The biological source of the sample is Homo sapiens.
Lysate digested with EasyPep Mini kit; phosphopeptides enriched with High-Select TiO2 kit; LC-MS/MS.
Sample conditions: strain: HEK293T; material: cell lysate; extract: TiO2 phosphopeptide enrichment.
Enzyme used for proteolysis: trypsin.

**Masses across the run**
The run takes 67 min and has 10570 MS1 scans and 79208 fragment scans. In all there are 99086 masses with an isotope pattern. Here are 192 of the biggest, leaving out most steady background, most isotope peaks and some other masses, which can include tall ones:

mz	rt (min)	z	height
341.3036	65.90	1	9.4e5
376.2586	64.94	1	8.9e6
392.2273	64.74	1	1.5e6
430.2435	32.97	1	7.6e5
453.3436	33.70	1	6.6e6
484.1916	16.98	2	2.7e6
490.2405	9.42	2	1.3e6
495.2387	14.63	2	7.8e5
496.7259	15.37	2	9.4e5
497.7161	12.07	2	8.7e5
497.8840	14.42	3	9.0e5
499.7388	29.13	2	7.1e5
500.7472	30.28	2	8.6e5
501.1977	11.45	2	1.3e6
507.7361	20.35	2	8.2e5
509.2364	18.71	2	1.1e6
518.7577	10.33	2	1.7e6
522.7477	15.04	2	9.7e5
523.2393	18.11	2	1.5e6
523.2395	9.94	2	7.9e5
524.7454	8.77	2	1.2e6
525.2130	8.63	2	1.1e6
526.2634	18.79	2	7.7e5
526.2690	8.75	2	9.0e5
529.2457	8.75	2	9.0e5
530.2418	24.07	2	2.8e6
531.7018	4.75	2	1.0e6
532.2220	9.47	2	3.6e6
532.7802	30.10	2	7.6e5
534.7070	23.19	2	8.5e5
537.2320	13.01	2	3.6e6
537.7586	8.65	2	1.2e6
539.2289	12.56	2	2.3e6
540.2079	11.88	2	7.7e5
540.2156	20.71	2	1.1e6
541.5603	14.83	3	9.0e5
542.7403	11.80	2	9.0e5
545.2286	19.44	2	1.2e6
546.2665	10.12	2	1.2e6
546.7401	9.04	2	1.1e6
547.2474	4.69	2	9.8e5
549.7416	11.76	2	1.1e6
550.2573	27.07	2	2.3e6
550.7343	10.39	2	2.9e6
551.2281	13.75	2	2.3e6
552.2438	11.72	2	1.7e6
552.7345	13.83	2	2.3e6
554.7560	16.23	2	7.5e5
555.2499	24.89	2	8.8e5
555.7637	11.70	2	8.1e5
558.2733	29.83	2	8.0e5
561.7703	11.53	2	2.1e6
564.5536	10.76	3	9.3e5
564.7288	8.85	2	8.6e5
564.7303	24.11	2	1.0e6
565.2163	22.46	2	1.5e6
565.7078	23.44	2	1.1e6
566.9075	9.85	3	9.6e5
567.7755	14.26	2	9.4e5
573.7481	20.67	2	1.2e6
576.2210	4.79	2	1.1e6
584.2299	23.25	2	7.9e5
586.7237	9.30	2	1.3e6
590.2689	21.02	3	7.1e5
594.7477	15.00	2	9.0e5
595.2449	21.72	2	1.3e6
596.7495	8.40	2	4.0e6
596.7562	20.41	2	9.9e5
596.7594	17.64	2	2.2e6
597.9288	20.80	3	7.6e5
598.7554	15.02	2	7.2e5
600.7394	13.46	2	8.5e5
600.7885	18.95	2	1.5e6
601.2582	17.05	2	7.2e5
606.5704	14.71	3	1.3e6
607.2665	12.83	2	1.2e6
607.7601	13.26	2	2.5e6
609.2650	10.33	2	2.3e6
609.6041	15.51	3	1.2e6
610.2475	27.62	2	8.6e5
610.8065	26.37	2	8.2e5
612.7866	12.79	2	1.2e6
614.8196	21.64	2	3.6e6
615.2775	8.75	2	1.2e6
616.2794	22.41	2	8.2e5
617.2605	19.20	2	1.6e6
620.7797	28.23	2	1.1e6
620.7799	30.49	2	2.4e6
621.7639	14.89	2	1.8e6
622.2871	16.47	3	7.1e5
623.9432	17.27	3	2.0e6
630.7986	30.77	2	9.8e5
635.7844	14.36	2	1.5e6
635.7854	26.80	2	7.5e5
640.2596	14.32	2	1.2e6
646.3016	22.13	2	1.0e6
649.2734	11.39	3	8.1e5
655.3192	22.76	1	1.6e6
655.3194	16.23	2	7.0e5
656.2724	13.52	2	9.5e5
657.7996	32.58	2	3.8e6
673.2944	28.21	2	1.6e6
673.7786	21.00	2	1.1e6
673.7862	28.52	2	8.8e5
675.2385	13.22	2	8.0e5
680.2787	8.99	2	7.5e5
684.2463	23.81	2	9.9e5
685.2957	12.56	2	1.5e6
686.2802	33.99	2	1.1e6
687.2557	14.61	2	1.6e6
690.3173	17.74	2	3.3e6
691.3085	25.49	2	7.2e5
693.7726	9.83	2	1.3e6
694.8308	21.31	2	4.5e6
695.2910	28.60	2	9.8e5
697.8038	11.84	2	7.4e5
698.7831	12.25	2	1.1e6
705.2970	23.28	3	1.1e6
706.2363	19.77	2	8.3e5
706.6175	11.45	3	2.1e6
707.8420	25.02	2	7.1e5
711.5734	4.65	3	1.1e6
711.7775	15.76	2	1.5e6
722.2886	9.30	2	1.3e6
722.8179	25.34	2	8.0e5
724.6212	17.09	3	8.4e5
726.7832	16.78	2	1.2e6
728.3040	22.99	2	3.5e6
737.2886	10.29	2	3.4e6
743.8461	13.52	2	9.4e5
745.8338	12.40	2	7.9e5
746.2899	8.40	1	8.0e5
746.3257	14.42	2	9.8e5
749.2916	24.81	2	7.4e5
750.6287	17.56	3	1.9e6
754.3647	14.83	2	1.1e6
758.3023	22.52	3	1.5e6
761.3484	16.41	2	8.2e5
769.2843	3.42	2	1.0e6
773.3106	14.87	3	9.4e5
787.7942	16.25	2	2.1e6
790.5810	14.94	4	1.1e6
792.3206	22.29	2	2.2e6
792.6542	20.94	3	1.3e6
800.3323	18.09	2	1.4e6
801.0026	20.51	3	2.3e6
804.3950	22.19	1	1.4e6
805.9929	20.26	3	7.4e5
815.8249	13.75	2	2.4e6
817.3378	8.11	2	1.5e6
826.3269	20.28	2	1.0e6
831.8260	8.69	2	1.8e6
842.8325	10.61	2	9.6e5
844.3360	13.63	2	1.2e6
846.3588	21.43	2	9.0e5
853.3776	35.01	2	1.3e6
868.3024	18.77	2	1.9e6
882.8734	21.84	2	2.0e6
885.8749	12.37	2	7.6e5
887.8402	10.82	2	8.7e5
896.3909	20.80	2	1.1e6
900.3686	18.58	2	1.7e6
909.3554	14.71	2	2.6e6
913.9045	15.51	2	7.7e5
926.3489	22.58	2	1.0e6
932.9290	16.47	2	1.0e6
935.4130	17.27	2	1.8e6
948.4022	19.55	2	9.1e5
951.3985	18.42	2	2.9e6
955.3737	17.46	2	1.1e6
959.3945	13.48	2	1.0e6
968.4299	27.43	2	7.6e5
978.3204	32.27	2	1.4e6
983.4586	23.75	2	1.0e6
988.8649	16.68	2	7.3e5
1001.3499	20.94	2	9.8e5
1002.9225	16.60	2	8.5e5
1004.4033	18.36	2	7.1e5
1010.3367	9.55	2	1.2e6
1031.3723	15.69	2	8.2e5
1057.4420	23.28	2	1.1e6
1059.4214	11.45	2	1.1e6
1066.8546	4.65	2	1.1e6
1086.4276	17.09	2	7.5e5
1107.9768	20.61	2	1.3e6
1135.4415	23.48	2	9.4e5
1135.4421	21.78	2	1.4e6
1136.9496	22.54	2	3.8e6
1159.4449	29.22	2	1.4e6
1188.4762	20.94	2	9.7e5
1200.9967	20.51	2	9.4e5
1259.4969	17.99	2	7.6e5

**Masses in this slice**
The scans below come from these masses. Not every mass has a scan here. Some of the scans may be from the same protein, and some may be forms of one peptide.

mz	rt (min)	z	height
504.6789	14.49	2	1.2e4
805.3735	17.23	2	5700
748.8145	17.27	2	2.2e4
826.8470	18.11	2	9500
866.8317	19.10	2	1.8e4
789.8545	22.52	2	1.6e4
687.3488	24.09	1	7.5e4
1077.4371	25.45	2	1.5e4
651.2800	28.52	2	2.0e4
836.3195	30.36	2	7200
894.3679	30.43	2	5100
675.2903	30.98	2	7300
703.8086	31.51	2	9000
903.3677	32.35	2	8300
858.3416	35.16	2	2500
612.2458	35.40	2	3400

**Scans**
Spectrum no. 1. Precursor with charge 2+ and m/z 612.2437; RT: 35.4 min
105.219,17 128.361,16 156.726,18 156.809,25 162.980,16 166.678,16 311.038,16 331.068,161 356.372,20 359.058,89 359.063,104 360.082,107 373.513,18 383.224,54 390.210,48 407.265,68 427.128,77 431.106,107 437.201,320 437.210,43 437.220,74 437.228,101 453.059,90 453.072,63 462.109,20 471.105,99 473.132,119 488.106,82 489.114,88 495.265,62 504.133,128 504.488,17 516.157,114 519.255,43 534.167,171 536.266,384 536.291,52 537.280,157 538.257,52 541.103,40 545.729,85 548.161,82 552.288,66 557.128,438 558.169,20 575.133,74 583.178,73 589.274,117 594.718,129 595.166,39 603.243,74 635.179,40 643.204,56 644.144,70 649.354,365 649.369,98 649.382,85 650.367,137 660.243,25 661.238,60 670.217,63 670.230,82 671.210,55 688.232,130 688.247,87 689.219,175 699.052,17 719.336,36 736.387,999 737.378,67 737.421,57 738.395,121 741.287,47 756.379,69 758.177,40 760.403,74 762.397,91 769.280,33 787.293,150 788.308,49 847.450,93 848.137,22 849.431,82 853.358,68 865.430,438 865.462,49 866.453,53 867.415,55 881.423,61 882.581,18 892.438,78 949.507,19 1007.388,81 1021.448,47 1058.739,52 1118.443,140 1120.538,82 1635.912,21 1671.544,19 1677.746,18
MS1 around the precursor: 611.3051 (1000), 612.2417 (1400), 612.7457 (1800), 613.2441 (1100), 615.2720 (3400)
Candidates:
- DY(+79.97)ESLVMMR - high
Protein: DnaJ homolog subfamily C member 17 (DNAJC17, Q9NVM6)
Fragment annotation: a2 at 331.07, b2 at 359.06, y3 at 437.20, b3 at 488.11, y4 at 536.27, y8-H2O++ at 545.73, b4-H2O at 557.13, b4 at 575.13, precursor-H2O++ at 603.24, y5 at 649.35, b5-H2O at 670.22, b5 at 688.23, y6 at 736.39, b6-H2O at 769.28, b6 at 787.29, y7 at 865.43

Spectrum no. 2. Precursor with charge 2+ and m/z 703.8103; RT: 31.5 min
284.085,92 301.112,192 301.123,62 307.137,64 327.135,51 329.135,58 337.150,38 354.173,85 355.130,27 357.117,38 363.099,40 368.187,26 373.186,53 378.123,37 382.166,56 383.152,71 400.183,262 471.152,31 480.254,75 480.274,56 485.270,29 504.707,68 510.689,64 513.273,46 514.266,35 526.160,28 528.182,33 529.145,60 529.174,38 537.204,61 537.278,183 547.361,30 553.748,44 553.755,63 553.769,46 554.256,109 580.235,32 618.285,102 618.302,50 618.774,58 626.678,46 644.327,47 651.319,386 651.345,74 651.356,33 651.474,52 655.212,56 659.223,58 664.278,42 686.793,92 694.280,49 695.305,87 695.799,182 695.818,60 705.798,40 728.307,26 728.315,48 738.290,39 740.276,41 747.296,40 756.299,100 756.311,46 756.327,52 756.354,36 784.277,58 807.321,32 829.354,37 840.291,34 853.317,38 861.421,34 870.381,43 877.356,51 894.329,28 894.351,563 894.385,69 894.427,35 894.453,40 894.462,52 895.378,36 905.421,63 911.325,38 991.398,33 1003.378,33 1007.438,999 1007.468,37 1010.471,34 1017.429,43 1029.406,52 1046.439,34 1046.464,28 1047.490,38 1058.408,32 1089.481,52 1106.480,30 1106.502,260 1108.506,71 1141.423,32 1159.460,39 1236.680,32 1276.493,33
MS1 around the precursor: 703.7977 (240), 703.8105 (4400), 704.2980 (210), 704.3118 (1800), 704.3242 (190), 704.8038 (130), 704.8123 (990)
Candidates:
- GNEVLY(+79.97)NGFTGR - high
Protein: DNA-directed RNA polymerase II subunit RPB2 (POLR2B, P30876)
Fragment annotation: b3-NH3 at 284.09, b3 at 301.11, b4-H2O at 382.17, b4-NH3 at 383.15, b4 at 400.18, y4 at 480.25, a5 at 485.27, b5 at 513.27, internal-LY(+79.97)NG at 528.18, y5 at 537.28, y9++ at 553.76, y10++ at 618.29, y6 at 651.32, precursor-NH3++ at 695.31, a6 at 728.31, b6-H2O at 738.29, b6 at 756.30, b7-NH3 at 853.32, y7 at 894.35, y8 at 1007.44, y9-NH3 at 1089.48, y9 at 1106.50

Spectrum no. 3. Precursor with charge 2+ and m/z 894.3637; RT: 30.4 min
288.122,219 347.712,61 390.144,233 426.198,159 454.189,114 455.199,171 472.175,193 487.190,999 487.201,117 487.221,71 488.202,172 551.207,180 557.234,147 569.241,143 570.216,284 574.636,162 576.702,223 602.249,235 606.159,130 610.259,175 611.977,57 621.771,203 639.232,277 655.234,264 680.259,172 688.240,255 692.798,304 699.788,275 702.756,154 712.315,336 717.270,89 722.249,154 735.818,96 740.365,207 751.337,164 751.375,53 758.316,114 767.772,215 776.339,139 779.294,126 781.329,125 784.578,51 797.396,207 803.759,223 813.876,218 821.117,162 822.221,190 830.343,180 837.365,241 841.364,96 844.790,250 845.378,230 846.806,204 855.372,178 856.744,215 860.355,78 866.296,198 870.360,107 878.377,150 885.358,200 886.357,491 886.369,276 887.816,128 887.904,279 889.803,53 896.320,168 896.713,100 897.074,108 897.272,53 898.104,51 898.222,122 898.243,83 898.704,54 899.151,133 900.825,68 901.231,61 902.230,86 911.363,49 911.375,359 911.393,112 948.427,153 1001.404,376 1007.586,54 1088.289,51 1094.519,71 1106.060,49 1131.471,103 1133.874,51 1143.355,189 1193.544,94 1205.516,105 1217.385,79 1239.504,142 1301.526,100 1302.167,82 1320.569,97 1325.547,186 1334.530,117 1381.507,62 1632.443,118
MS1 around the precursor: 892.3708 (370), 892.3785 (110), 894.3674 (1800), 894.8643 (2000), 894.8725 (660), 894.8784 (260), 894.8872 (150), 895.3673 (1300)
Candidates:
- (-17.03)-QDNLDAFNERDPY(+79.97)K - high
Protein: Striatin-interacting protein 1 (STRIP1, Q5VSL9)
Fragment annotation: b4 at 454.19, y3 at 487.19, b5-H2O at 551.21, y9++ at 610.26, b12++ at 699.79, y5 at 758.32, y12++ at 781.33, precursor-H3PO4++ at 845.38, precursor-H2O++ at 885.36, y7 at 1001.40, b11 at 1301.53, y10 at 1334.53

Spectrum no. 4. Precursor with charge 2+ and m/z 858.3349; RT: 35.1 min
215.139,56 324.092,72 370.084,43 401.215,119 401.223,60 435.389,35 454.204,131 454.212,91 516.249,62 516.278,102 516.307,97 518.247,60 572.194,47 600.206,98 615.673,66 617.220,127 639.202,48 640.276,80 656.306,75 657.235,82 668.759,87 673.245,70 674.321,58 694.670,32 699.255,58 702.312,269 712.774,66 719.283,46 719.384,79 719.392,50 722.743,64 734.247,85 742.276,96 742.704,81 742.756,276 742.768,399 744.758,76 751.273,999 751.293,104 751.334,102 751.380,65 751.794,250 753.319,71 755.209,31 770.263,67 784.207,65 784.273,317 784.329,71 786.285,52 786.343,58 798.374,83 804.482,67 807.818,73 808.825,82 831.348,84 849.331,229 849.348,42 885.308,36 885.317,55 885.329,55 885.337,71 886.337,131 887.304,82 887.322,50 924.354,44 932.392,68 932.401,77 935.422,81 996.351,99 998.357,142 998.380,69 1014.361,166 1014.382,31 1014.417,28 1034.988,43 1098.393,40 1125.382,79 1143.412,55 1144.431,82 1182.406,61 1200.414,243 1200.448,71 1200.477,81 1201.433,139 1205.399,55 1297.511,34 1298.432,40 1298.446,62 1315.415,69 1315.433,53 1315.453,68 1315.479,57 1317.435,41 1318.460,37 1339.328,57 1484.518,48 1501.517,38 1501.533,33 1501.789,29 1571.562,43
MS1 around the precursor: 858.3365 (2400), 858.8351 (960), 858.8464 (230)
Candidates:
- TIWDGEETSY(+79.97)C(+57.02)FK - high
Protein: Homeobox protein SIX1 (SIX1, Q15475)
Fragment annotation: b2 at 215.14, b3 at 401.22, y3 at 454.21, b4 at 516.25, b6 at 702.31, y11-H2O++ at 742.28, y11-NH3++ at 742.76, y11++ at 751.27, y5 at 784.27, y12++ at 807.82, b7 at 831.35, precursor-H2O++ at 849.33, y6 at 885.32, b8 at 932.40, y7-H2O at 996.35, y7 at 1014.36, y8-H2O at 1125.38, y8 at 1143.41, y9-H2O at 1182.41, y9 at 1200.41, y10-NH3 at 1298.43, y10 at 1315.45, y11-NH3 at 1484.52, y11 at 1501.53

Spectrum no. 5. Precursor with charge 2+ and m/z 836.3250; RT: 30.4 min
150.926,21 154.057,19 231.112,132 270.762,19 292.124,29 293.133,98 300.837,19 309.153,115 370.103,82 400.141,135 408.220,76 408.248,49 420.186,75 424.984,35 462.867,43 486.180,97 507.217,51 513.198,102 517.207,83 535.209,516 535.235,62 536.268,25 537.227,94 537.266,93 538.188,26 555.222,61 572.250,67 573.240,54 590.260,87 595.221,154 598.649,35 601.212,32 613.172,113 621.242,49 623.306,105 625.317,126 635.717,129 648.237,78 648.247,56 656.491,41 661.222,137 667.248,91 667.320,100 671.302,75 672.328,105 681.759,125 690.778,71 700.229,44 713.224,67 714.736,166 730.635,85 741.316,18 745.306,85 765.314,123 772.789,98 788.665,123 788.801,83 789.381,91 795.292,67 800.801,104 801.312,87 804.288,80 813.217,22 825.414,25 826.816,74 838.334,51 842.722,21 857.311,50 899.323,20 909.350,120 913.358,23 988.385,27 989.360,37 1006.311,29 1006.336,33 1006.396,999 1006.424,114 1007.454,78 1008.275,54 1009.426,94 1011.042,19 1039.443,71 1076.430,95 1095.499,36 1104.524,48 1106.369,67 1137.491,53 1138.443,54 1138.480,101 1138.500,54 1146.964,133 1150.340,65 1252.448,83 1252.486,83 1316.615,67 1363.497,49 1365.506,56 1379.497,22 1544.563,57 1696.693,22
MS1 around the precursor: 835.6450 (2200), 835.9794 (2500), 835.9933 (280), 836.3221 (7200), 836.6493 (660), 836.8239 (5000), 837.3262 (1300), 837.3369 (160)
Candidates:
- AGYQDMPEY(+79.97)ENFK - high
Protein: Protein transport protein Sec23B (SEC23B, Q15437)
Fragment annotation: b3 at 292.12, y3 at 408.22, b4 at 420.19, a5 at 507.22, b5-H2O at 517.21, b5 at 535.21, y4 at 537.27, b6-H2O at 648.25, y10-H2O++ at 681.76, b7-H2O at 745.31, y12++ at 800.80, y6 at 909.35, y7-H2O at 988.39, y7-NH3 at 989.36, y7 at 1006.40, y9 at 1252.45, y10-NH3 at 1363.50

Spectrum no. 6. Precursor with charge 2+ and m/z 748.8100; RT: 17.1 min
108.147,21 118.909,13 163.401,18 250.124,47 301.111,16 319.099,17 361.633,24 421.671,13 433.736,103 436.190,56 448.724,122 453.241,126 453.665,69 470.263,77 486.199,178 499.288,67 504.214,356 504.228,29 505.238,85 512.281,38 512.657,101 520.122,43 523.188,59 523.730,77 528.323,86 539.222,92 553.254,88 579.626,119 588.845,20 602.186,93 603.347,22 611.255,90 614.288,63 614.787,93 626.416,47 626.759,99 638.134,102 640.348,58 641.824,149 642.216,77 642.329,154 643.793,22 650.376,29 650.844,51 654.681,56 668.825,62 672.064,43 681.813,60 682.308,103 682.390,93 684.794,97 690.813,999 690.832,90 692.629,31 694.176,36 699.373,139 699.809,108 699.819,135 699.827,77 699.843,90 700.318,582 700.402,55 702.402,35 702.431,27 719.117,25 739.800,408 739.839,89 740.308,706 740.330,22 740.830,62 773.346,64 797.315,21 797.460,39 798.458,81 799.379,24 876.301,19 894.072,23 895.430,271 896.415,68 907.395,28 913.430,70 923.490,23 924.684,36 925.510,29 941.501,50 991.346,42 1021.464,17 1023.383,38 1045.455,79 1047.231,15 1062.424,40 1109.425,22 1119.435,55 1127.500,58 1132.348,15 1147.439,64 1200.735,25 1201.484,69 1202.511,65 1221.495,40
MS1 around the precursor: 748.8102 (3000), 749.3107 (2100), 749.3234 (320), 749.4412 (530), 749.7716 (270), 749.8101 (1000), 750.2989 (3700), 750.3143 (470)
Candidates:
- EFTGS(+79.97)PPSSAT(+79.97)KK - low
- EFTGS(+79.97)PPSS(+79.97)ATKK - low
- EFT(+79.97)GSPPSSAT(+79.97)KK - very low
- EFT(+79.97)GSPPSS(+79.97)ATKK - very low
These differ only in where the modification sits.
Protein: TBC1 domain family member 5 (TBC1D5, Q92609)
Fragment annotation (top candidate): b5-H3PO4 at 504.21, b5 at 602.19, y6-H3PO4 at 603.35, y5 at 614.29, b12-H3PO4++ at 626.76, precursor-H3PO4++ at 699.82, y7-H3PO4 at 700.40, precursor-H2O++ at 739.80, precursor-H2O++ M+1 at 740.31, y8-H3PO4 at 797.46, y8 at 895.43, y10-H3PO4 at 1021.46, b10-H2O at 1023.38, y9 at 1062.42, y10 at 1119.44

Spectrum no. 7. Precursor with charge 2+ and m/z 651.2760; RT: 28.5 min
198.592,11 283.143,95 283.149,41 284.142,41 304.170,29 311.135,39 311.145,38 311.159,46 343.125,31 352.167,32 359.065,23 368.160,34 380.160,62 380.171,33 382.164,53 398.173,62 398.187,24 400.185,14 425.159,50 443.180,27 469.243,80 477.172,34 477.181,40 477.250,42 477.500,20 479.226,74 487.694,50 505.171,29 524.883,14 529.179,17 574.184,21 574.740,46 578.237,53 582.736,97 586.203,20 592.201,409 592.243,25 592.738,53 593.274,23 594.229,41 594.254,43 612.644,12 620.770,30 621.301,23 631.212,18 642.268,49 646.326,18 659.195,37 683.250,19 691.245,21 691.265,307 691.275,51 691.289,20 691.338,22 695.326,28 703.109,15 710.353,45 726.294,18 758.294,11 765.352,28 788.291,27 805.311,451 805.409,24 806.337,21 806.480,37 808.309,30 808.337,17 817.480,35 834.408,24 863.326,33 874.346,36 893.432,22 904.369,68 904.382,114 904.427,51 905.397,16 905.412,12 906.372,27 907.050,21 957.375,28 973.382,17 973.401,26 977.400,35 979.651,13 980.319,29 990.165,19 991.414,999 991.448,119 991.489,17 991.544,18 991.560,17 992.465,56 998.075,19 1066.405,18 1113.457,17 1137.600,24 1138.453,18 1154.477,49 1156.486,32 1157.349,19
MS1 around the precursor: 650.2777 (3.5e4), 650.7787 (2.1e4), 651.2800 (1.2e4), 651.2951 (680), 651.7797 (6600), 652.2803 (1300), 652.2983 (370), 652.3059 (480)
Candidates:
- FYSVNVDY(+79.97)SK - high
Protein: Cytochrome c oxidase subunit NDUFA4 (NDUFA4, O00483)
Fragment annotation: a2 at 283.14, b2 at 311.14, internal-DY(+79.97) at 359.07, b3-H2O at 380.16, b3 at 398.17, y3 at 477.17, b4-H2O at 479.23, y8-NH3++ at 487.69, y4-H2O at 574.18, y4 at 592.20, b5-H2O at 593.27, b5-NH3 at 594.25, precursor-H2O++ at 642.27, y5 at 691.28, b6 at 710.35, y6-NH3 at 788.29, y6 at 805.31, b7-NH3 at 808.34, y7 at 904.38, y8-H2O at 973.40, y8 at 991.41, y9 at 1154.48

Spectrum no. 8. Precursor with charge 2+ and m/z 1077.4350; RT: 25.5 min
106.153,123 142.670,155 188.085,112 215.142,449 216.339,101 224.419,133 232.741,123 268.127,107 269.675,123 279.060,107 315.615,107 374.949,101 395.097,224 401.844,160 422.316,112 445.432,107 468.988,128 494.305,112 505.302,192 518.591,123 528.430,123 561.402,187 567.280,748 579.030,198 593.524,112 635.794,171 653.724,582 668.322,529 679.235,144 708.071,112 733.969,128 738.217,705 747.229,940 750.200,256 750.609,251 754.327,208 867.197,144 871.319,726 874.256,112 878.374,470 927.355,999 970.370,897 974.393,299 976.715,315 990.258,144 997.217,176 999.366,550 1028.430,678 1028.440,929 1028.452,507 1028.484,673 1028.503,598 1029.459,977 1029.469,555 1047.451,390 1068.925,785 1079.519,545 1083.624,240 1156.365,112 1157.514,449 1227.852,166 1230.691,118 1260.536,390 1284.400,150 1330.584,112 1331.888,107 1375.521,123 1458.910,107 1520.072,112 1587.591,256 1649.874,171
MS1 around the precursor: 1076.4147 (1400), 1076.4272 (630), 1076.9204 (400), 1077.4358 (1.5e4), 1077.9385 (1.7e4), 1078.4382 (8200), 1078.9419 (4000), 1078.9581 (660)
Candidates:
- LTSIGSDEDEET(+79.97)ETYQEK - low
- LTSIGS(+79.97)DEDEETETYQEK - very low
These differ only in where the modification sits.
Protein: Solute carrier family 12 member 6 (SLC12A6, Q9UHW9), if the peptide is right
Fragment annotation (top candidate): b2 at 215.14, y4 at 567.28, y5 at 668.32, y16++ at 970.37, precursor-H3PO4++ at 1028.45, b10 at 1047.45, precursor-NH3++ at 1068.93, b14 at 1587.59

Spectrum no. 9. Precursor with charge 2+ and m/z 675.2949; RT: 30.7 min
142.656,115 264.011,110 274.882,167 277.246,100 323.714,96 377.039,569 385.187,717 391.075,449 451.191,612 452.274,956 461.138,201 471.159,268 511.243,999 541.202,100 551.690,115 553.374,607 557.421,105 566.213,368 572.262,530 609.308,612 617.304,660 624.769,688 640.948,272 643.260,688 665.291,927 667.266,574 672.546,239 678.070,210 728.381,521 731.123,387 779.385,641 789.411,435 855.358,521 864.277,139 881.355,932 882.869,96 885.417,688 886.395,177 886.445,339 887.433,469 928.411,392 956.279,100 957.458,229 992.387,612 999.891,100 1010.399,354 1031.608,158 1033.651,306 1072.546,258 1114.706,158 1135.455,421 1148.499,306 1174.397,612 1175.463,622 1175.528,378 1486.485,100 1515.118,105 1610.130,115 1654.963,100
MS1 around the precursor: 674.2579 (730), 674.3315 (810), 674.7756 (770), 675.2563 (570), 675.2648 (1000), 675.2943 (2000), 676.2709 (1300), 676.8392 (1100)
Candidates:
- TIY(+79.97)NLVDM(+15.99)ER - high
Protein: Integrator complex subunit 13 (INTS13, Q9NVM9)
Fragment annotation: y3 at 451.19, y4 at 566.21, y9++ at 624.77, y5 at 665.29, y8 at 1135.46, b9 at 1175.46

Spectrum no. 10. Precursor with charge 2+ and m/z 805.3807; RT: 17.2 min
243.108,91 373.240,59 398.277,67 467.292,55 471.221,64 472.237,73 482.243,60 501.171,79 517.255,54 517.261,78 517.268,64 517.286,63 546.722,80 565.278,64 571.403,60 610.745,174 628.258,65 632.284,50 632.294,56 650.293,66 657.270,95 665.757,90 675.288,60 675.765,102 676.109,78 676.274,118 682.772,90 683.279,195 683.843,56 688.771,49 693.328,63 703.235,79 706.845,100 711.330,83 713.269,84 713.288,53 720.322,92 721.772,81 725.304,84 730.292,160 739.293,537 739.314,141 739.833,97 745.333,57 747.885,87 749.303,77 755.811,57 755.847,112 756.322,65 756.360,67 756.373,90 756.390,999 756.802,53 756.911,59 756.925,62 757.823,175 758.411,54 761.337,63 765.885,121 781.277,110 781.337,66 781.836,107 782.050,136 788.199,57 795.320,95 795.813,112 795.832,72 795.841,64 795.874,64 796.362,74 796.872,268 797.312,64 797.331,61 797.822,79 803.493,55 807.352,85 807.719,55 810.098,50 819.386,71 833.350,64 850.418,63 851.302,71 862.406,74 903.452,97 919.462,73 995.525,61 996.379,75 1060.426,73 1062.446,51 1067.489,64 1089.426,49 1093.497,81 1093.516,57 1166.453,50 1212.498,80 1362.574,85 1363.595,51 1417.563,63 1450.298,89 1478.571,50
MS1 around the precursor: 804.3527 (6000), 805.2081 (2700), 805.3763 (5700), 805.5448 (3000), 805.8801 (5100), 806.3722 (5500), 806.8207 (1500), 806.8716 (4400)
Candidates:
- VAKVS(+79.97)QGVEDGPDTK - high
Protein: SUMO-activating enzyme subunit 1 (SAE1, Q9UBE0)
Fragment annotation: b4 at 398.28, b5-H3PO4 at 467.29, y5 at 517.26, b5 at 565.28, y6 at 632.28, b6 at 693.33, y14-H3PO4++ at 706.85, y13-H2O++ at 711.33, y13++ at 720.32, y14++ at 755.85, precursor-H3PO4++ at 756.39, y7 at 761.34, precursor-H2O++ at 796.36, precursor-NH3++ at 796.87, b10-H3PO4 at 995.53, b10 at 1093.50, y11 at 1212.50, b13 at 1362.57

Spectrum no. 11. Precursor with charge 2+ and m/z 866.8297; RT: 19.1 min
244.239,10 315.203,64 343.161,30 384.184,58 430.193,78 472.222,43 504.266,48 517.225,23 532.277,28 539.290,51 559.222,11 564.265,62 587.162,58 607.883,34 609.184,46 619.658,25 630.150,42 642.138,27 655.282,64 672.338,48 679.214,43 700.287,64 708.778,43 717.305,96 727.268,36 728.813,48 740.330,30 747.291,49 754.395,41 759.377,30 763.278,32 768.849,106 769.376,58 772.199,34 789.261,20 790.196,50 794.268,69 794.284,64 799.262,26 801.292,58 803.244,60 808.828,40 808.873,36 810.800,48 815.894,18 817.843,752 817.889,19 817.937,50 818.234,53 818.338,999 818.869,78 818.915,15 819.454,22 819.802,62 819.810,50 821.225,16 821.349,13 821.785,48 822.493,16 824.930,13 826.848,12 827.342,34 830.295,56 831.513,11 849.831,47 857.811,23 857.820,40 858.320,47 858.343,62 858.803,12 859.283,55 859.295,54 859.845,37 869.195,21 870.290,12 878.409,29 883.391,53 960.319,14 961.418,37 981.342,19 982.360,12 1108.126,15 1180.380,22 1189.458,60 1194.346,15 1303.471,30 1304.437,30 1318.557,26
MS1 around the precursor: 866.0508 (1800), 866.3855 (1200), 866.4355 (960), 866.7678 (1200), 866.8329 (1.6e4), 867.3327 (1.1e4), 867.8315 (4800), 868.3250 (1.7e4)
Candidates:
- GSGDISS(+79.97)DS(+79.97)IDHSPAK - low
- GSGDISS(+79.97)DSIDHS(+79.97)PAK - very low
- GSGDISSDS(+79.97)IDHS(+79.97)PAK - very low
- GSGDIS(+79.97)SDS(+79.97)IDHSPAK - very low
These differ only in where the modification sits.
Protein: Histone-lysine N-methyltransferase SUV39H2 (SUV39H2, Q9H5I1)
Fragment annotation (top candidate): y3 at 315.20, b5 at 430.19, b6 at 517.23, y5 at 539.29, y12++ at 708.78, y13-H3PO4++ at 717.31, b8 at 799.26, precursor-H3PO4++ at 817.84, precursor-H2O++ at 857.82, precursor-NH3++ at 858.32, b10-H3PO4 at 981.34, b11 at 1194.35, y11 at 1303.47, y12-H3PO4 at 1318.56

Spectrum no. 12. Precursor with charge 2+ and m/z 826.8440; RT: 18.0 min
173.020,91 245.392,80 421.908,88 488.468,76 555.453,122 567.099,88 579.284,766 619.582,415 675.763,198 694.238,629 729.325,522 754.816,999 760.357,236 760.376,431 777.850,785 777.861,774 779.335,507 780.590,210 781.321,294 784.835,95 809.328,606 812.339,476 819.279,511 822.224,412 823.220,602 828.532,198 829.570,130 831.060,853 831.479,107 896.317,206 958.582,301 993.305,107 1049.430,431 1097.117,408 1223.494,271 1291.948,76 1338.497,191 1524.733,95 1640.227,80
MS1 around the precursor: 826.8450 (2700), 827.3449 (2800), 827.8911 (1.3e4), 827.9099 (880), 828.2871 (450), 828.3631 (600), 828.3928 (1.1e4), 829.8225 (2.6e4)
Candidates:
- GSGDISSDSIDHS(+79.97)PAK - medium
- GSGDISSDS(+79.97)IDHSPAK - very low
These differ only in where the modification sits.
Protein: Histone-lysine N-methyltransferase SUV39H2 (SUV39H2, Q9H5I1)
Fragment annotation (top candidate): y14++ at 754.82, precursor-H3PO4++ at 777.85, y9 at 1049.43, y11 at 1223.49, b13 at 1338.50

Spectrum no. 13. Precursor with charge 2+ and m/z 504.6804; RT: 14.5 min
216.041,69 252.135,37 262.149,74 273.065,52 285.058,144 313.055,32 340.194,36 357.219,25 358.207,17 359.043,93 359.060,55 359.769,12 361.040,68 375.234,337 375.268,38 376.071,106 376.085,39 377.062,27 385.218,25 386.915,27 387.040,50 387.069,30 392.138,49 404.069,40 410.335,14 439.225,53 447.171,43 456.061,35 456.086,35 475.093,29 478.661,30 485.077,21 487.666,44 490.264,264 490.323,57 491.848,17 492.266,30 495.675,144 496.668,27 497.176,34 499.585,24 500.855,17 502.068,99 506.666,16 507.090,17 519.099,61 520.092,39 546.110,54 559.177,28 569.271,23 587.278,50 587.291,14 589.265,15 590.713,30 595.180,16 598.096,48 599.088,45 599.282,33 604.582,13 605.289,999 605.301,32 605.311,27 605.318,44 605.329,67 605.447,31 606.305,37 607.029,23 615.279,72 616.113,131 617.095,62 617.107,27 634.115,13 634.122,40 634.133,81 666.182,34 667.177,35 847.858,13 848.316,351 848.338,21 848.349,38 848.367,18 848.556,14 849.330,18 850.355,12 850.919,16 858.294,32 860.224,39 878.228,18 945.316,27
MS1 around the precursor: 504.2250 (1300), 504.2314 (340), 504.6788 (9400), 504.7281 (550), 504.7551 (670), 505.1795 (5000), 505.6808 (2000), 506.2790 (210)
Candidates:
- C(+57.02)Y(+79.97)DDLSR - high
Protein: Nucleolar protein 6 (NOL6, Q9H6R4)
Fragment annotation: imm Y(ph) at 216.04, y2 at 262.15, y3-H2O at 357.22, y3-NH3 at 358.21, y3 at 375.23, a2 at 376.07, b2 at 404.07, y4 at 490.26, precursor-H2O++ at 495.68, b3 at 519.10, y5-H2O at 587.28, y5 at 605.29, b4-H2O at 616.11, b4 at 634.12, y6 at 848.32

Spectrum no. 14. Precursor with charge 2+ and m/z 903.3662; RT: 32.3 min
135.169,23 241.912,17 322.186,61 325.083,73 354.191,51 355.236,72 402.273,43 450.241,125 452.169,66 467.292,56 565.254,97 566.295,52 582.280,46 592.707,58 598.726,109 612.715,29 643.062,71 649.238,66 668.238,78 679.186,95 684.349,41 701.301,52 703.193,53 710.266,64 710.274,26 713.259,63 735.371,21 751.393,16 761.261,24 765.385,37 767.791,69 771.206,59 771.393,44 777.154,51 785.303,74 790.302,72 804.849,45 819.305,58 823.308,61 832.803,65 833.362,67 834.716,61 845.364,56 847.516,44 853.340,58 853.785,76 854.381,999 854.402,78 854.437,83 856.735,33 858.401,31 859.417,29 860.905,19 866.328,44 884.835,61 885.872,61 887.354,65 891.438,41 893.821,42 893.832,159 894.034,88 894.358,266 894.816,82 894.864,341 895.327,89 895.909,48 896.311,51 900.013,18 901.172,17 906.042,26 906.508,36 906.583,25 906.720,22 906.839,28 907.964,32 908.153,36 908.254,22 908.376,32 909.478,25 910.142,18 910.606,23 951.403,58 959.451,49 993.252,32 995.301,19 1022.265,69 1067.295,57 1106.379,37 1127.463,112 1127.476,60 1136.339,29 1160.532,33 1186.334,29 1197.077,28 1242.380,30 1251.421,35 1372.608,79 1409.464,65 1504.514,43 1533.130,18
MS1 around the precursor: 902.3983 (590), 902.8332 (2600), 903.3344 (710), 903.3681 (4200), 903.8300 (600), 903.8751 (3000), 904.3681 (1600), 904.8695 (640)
Candidates:
- RNT(+79.97)IDS(+79.97)TSSFSQFR - fairly high
Protein: CDK5 and ABL1 enzyme substrate 1 (CABLES1, Q8TDN4)
Fragment annotation: y2 at 322.19, b3-H3PO4 at 354.19, y3 at 450.24, b3 at 452.17, b4 at 565.25, y5 at 684.35, y6 at 771.39, precursor-H3PO4++ at 854.38, y7 at 858.40, precursor-H2O++ at 894.36, precursor-NH3++ at 894.86, y8 at 959.45, b10-H2O at 1251.42

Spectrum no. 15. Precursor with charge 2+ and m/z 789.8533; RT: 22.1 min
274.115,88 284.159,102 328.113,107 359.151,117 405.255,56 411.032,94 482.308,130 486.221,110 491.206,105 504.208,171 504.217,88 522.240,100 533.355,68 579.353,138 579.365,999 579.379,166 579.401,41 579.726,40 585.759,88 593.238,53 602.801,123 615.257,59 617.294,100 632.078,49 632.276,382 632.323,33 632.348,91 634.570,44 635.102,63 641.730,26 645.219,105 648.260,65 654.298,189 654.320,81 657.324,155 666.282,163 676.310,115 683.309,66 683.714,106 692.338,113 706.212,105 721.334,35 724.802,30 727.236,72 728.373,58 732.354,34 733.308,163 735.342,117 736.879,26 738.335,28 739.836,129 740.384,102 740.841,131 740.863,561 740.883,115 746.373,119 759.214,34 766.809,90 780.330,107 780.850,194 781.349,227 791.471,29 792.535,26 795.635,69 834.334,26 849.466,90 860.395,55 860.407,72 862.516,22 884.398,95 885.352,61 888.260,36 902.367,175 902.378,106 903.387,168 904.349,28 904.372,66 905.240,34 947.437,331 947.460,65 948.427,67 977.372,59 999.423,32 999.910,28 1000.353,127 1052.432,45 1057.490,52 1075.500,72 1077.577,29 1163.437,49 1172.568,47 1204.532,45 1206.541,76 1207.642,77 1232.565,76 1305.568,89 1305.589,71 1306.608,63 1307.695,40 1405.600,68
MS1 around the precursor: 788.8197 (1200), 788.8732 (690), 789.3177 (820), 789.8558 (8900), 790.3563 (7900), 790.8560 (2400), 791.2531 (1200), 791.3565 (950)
Candidates:
- IC(+57.02)TEQSNS(+79.97)PPPIR - high
Protein: Tyrosine-protein phosphatase non-receptor type 14 (PTPN14, Q15678)
Fragment annotation: y4 at 482.31, b4 at 504.21, y5 at 579.37, b5 at 632.28, y12-NH3++ at 724.80, y12++ at 733.31, precursor-H3PO4++ at 740.86, y6 at 746.37, precursor-H2O++ at 780.85, precursor-NH3++ at 781.35, y8-H3PO4 at 849.47, y7 at 860.41, b8-H3PO4 at 902.37, y8 at 947.44, b9-H3PO4 at 999.42, b8 at 1000.35, y9-H2O at 1057.49, y9 at 1075.50, y10 at 1204.53, y11 at 1305.59, b12-H3PO4 at 1306.61

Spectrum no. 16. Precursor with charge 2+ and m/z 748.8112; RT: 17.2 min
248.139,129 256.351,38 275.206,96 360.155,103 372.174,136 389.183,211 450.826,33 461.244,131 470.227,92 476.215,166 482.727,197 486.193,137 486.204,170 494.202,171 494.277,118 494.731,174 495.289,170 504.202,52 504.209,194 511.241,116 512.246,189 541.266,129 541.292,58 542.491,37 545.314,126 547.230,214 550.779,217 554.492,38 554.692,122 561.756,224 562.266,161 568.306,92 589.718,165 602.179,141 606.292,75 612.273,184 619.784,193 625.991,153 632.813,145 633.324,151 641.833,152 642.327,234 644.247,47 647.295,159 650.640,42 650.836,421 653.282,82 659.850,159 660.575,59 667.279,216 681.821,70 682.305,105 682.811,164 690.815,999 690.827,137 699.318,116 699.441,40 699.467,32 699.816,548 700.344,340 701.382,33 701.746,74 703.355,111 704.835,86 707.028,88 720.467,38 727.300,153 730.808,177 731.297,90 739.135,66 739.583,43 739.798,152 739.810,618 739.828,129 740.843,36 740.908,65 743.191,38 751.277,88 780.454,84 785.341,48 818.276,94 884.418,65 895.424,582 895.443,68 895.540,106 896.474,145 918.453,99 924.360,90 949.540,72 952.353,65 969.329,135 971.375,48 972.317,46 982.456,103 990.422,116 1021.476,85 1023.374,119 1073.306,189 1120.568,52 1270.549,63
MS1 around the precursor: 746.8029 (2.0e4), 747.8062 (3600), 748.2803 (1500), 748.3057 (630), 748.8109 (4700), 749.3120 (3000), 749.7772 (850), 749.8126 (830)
Candidates:
- EFTGS(+79.97)PPSS(+79.97)ATKK - low
- EFTGS(+79.97)PPS(+79.97)SATKK - very low
- EFTGS(+79.97)PPSSAT(+79.97)KK - very low
These differ only in where the modification sits.
Protein: TBC1 domain family member 5 (TBC1D5, Q92609)
Fragment annotation (top candidate): y2 at 275.21, b3-H2O at 360.16, y9-H3PO4++ at 482.73, b5-H3PO4 at 504.21, y10-H3PO4++ at 511.24, y11-H3PO4++ at 561.76, b5 at 602.18, precursor-H3PO4++ at 699.82, precursor-H2O++ at 739.80, b8-H3PO4 at 785.34, y8 at 895.42, b9-H3PO4 at 952.35, y10-H3PO4 at 1021.48, b10-H3PO4 at 1023.37

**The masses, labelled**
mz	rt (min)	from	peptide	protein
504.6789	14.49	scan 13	C(+57.02)Y(+79.97)DDLSR	NOL6
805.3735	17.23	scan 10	VAKVS(+79.97)QGVEDGPDTK	SAE1
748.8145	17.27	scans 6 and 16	EFTGS(+79.97)PPSS(+79.97)ATKK (site uncertain)	TBC1D5
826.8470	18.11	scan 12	GSGDISSDSIDHS(+79.97)PAK (site uncertain)	SUV39H2
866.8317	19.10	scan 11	GSGDISS(+79.97)DS(+79.97)IDHSPAK (site uncertain)	SUV39H2
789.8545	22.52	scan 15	IC(+57.02)TEQSNS(+79.97)PPPIR	PTPN14
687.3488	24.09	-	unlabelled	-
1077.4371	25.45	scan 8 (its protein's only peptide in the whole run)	LTSIGSDEDEET(+79.97)ETYQEK (only a guess)	SLC12A6, if the peptide is right (rests on one peptide)
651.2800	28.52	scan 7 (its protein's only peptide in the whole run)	FYSVNVDY(+79.97)SK	NDUFA4 (rests on one peptide)
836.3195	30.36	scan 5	AGYQDMPEY(+79.97)ENFK	SEC23B
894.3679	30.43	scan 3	(-17.03)-QDNLDAFNERDPY(+79.97)K	STRIP1
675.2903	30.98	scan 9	TIY(+79.97)NLVDM(+15.99)ER	INTS13
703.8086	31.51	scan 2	GNEVLY(+79.97)NGFTGR	POLR2B
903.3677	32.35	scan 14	RNT(+79.97)IDS(+79.97)TSSFSQFR	CABLES1
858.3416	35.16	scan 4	TIWDGEETSY(+79.97)C(+57.02)FK	SIX1
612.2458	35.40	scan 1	DY(+79.97)ESLVMMR	DNAJC17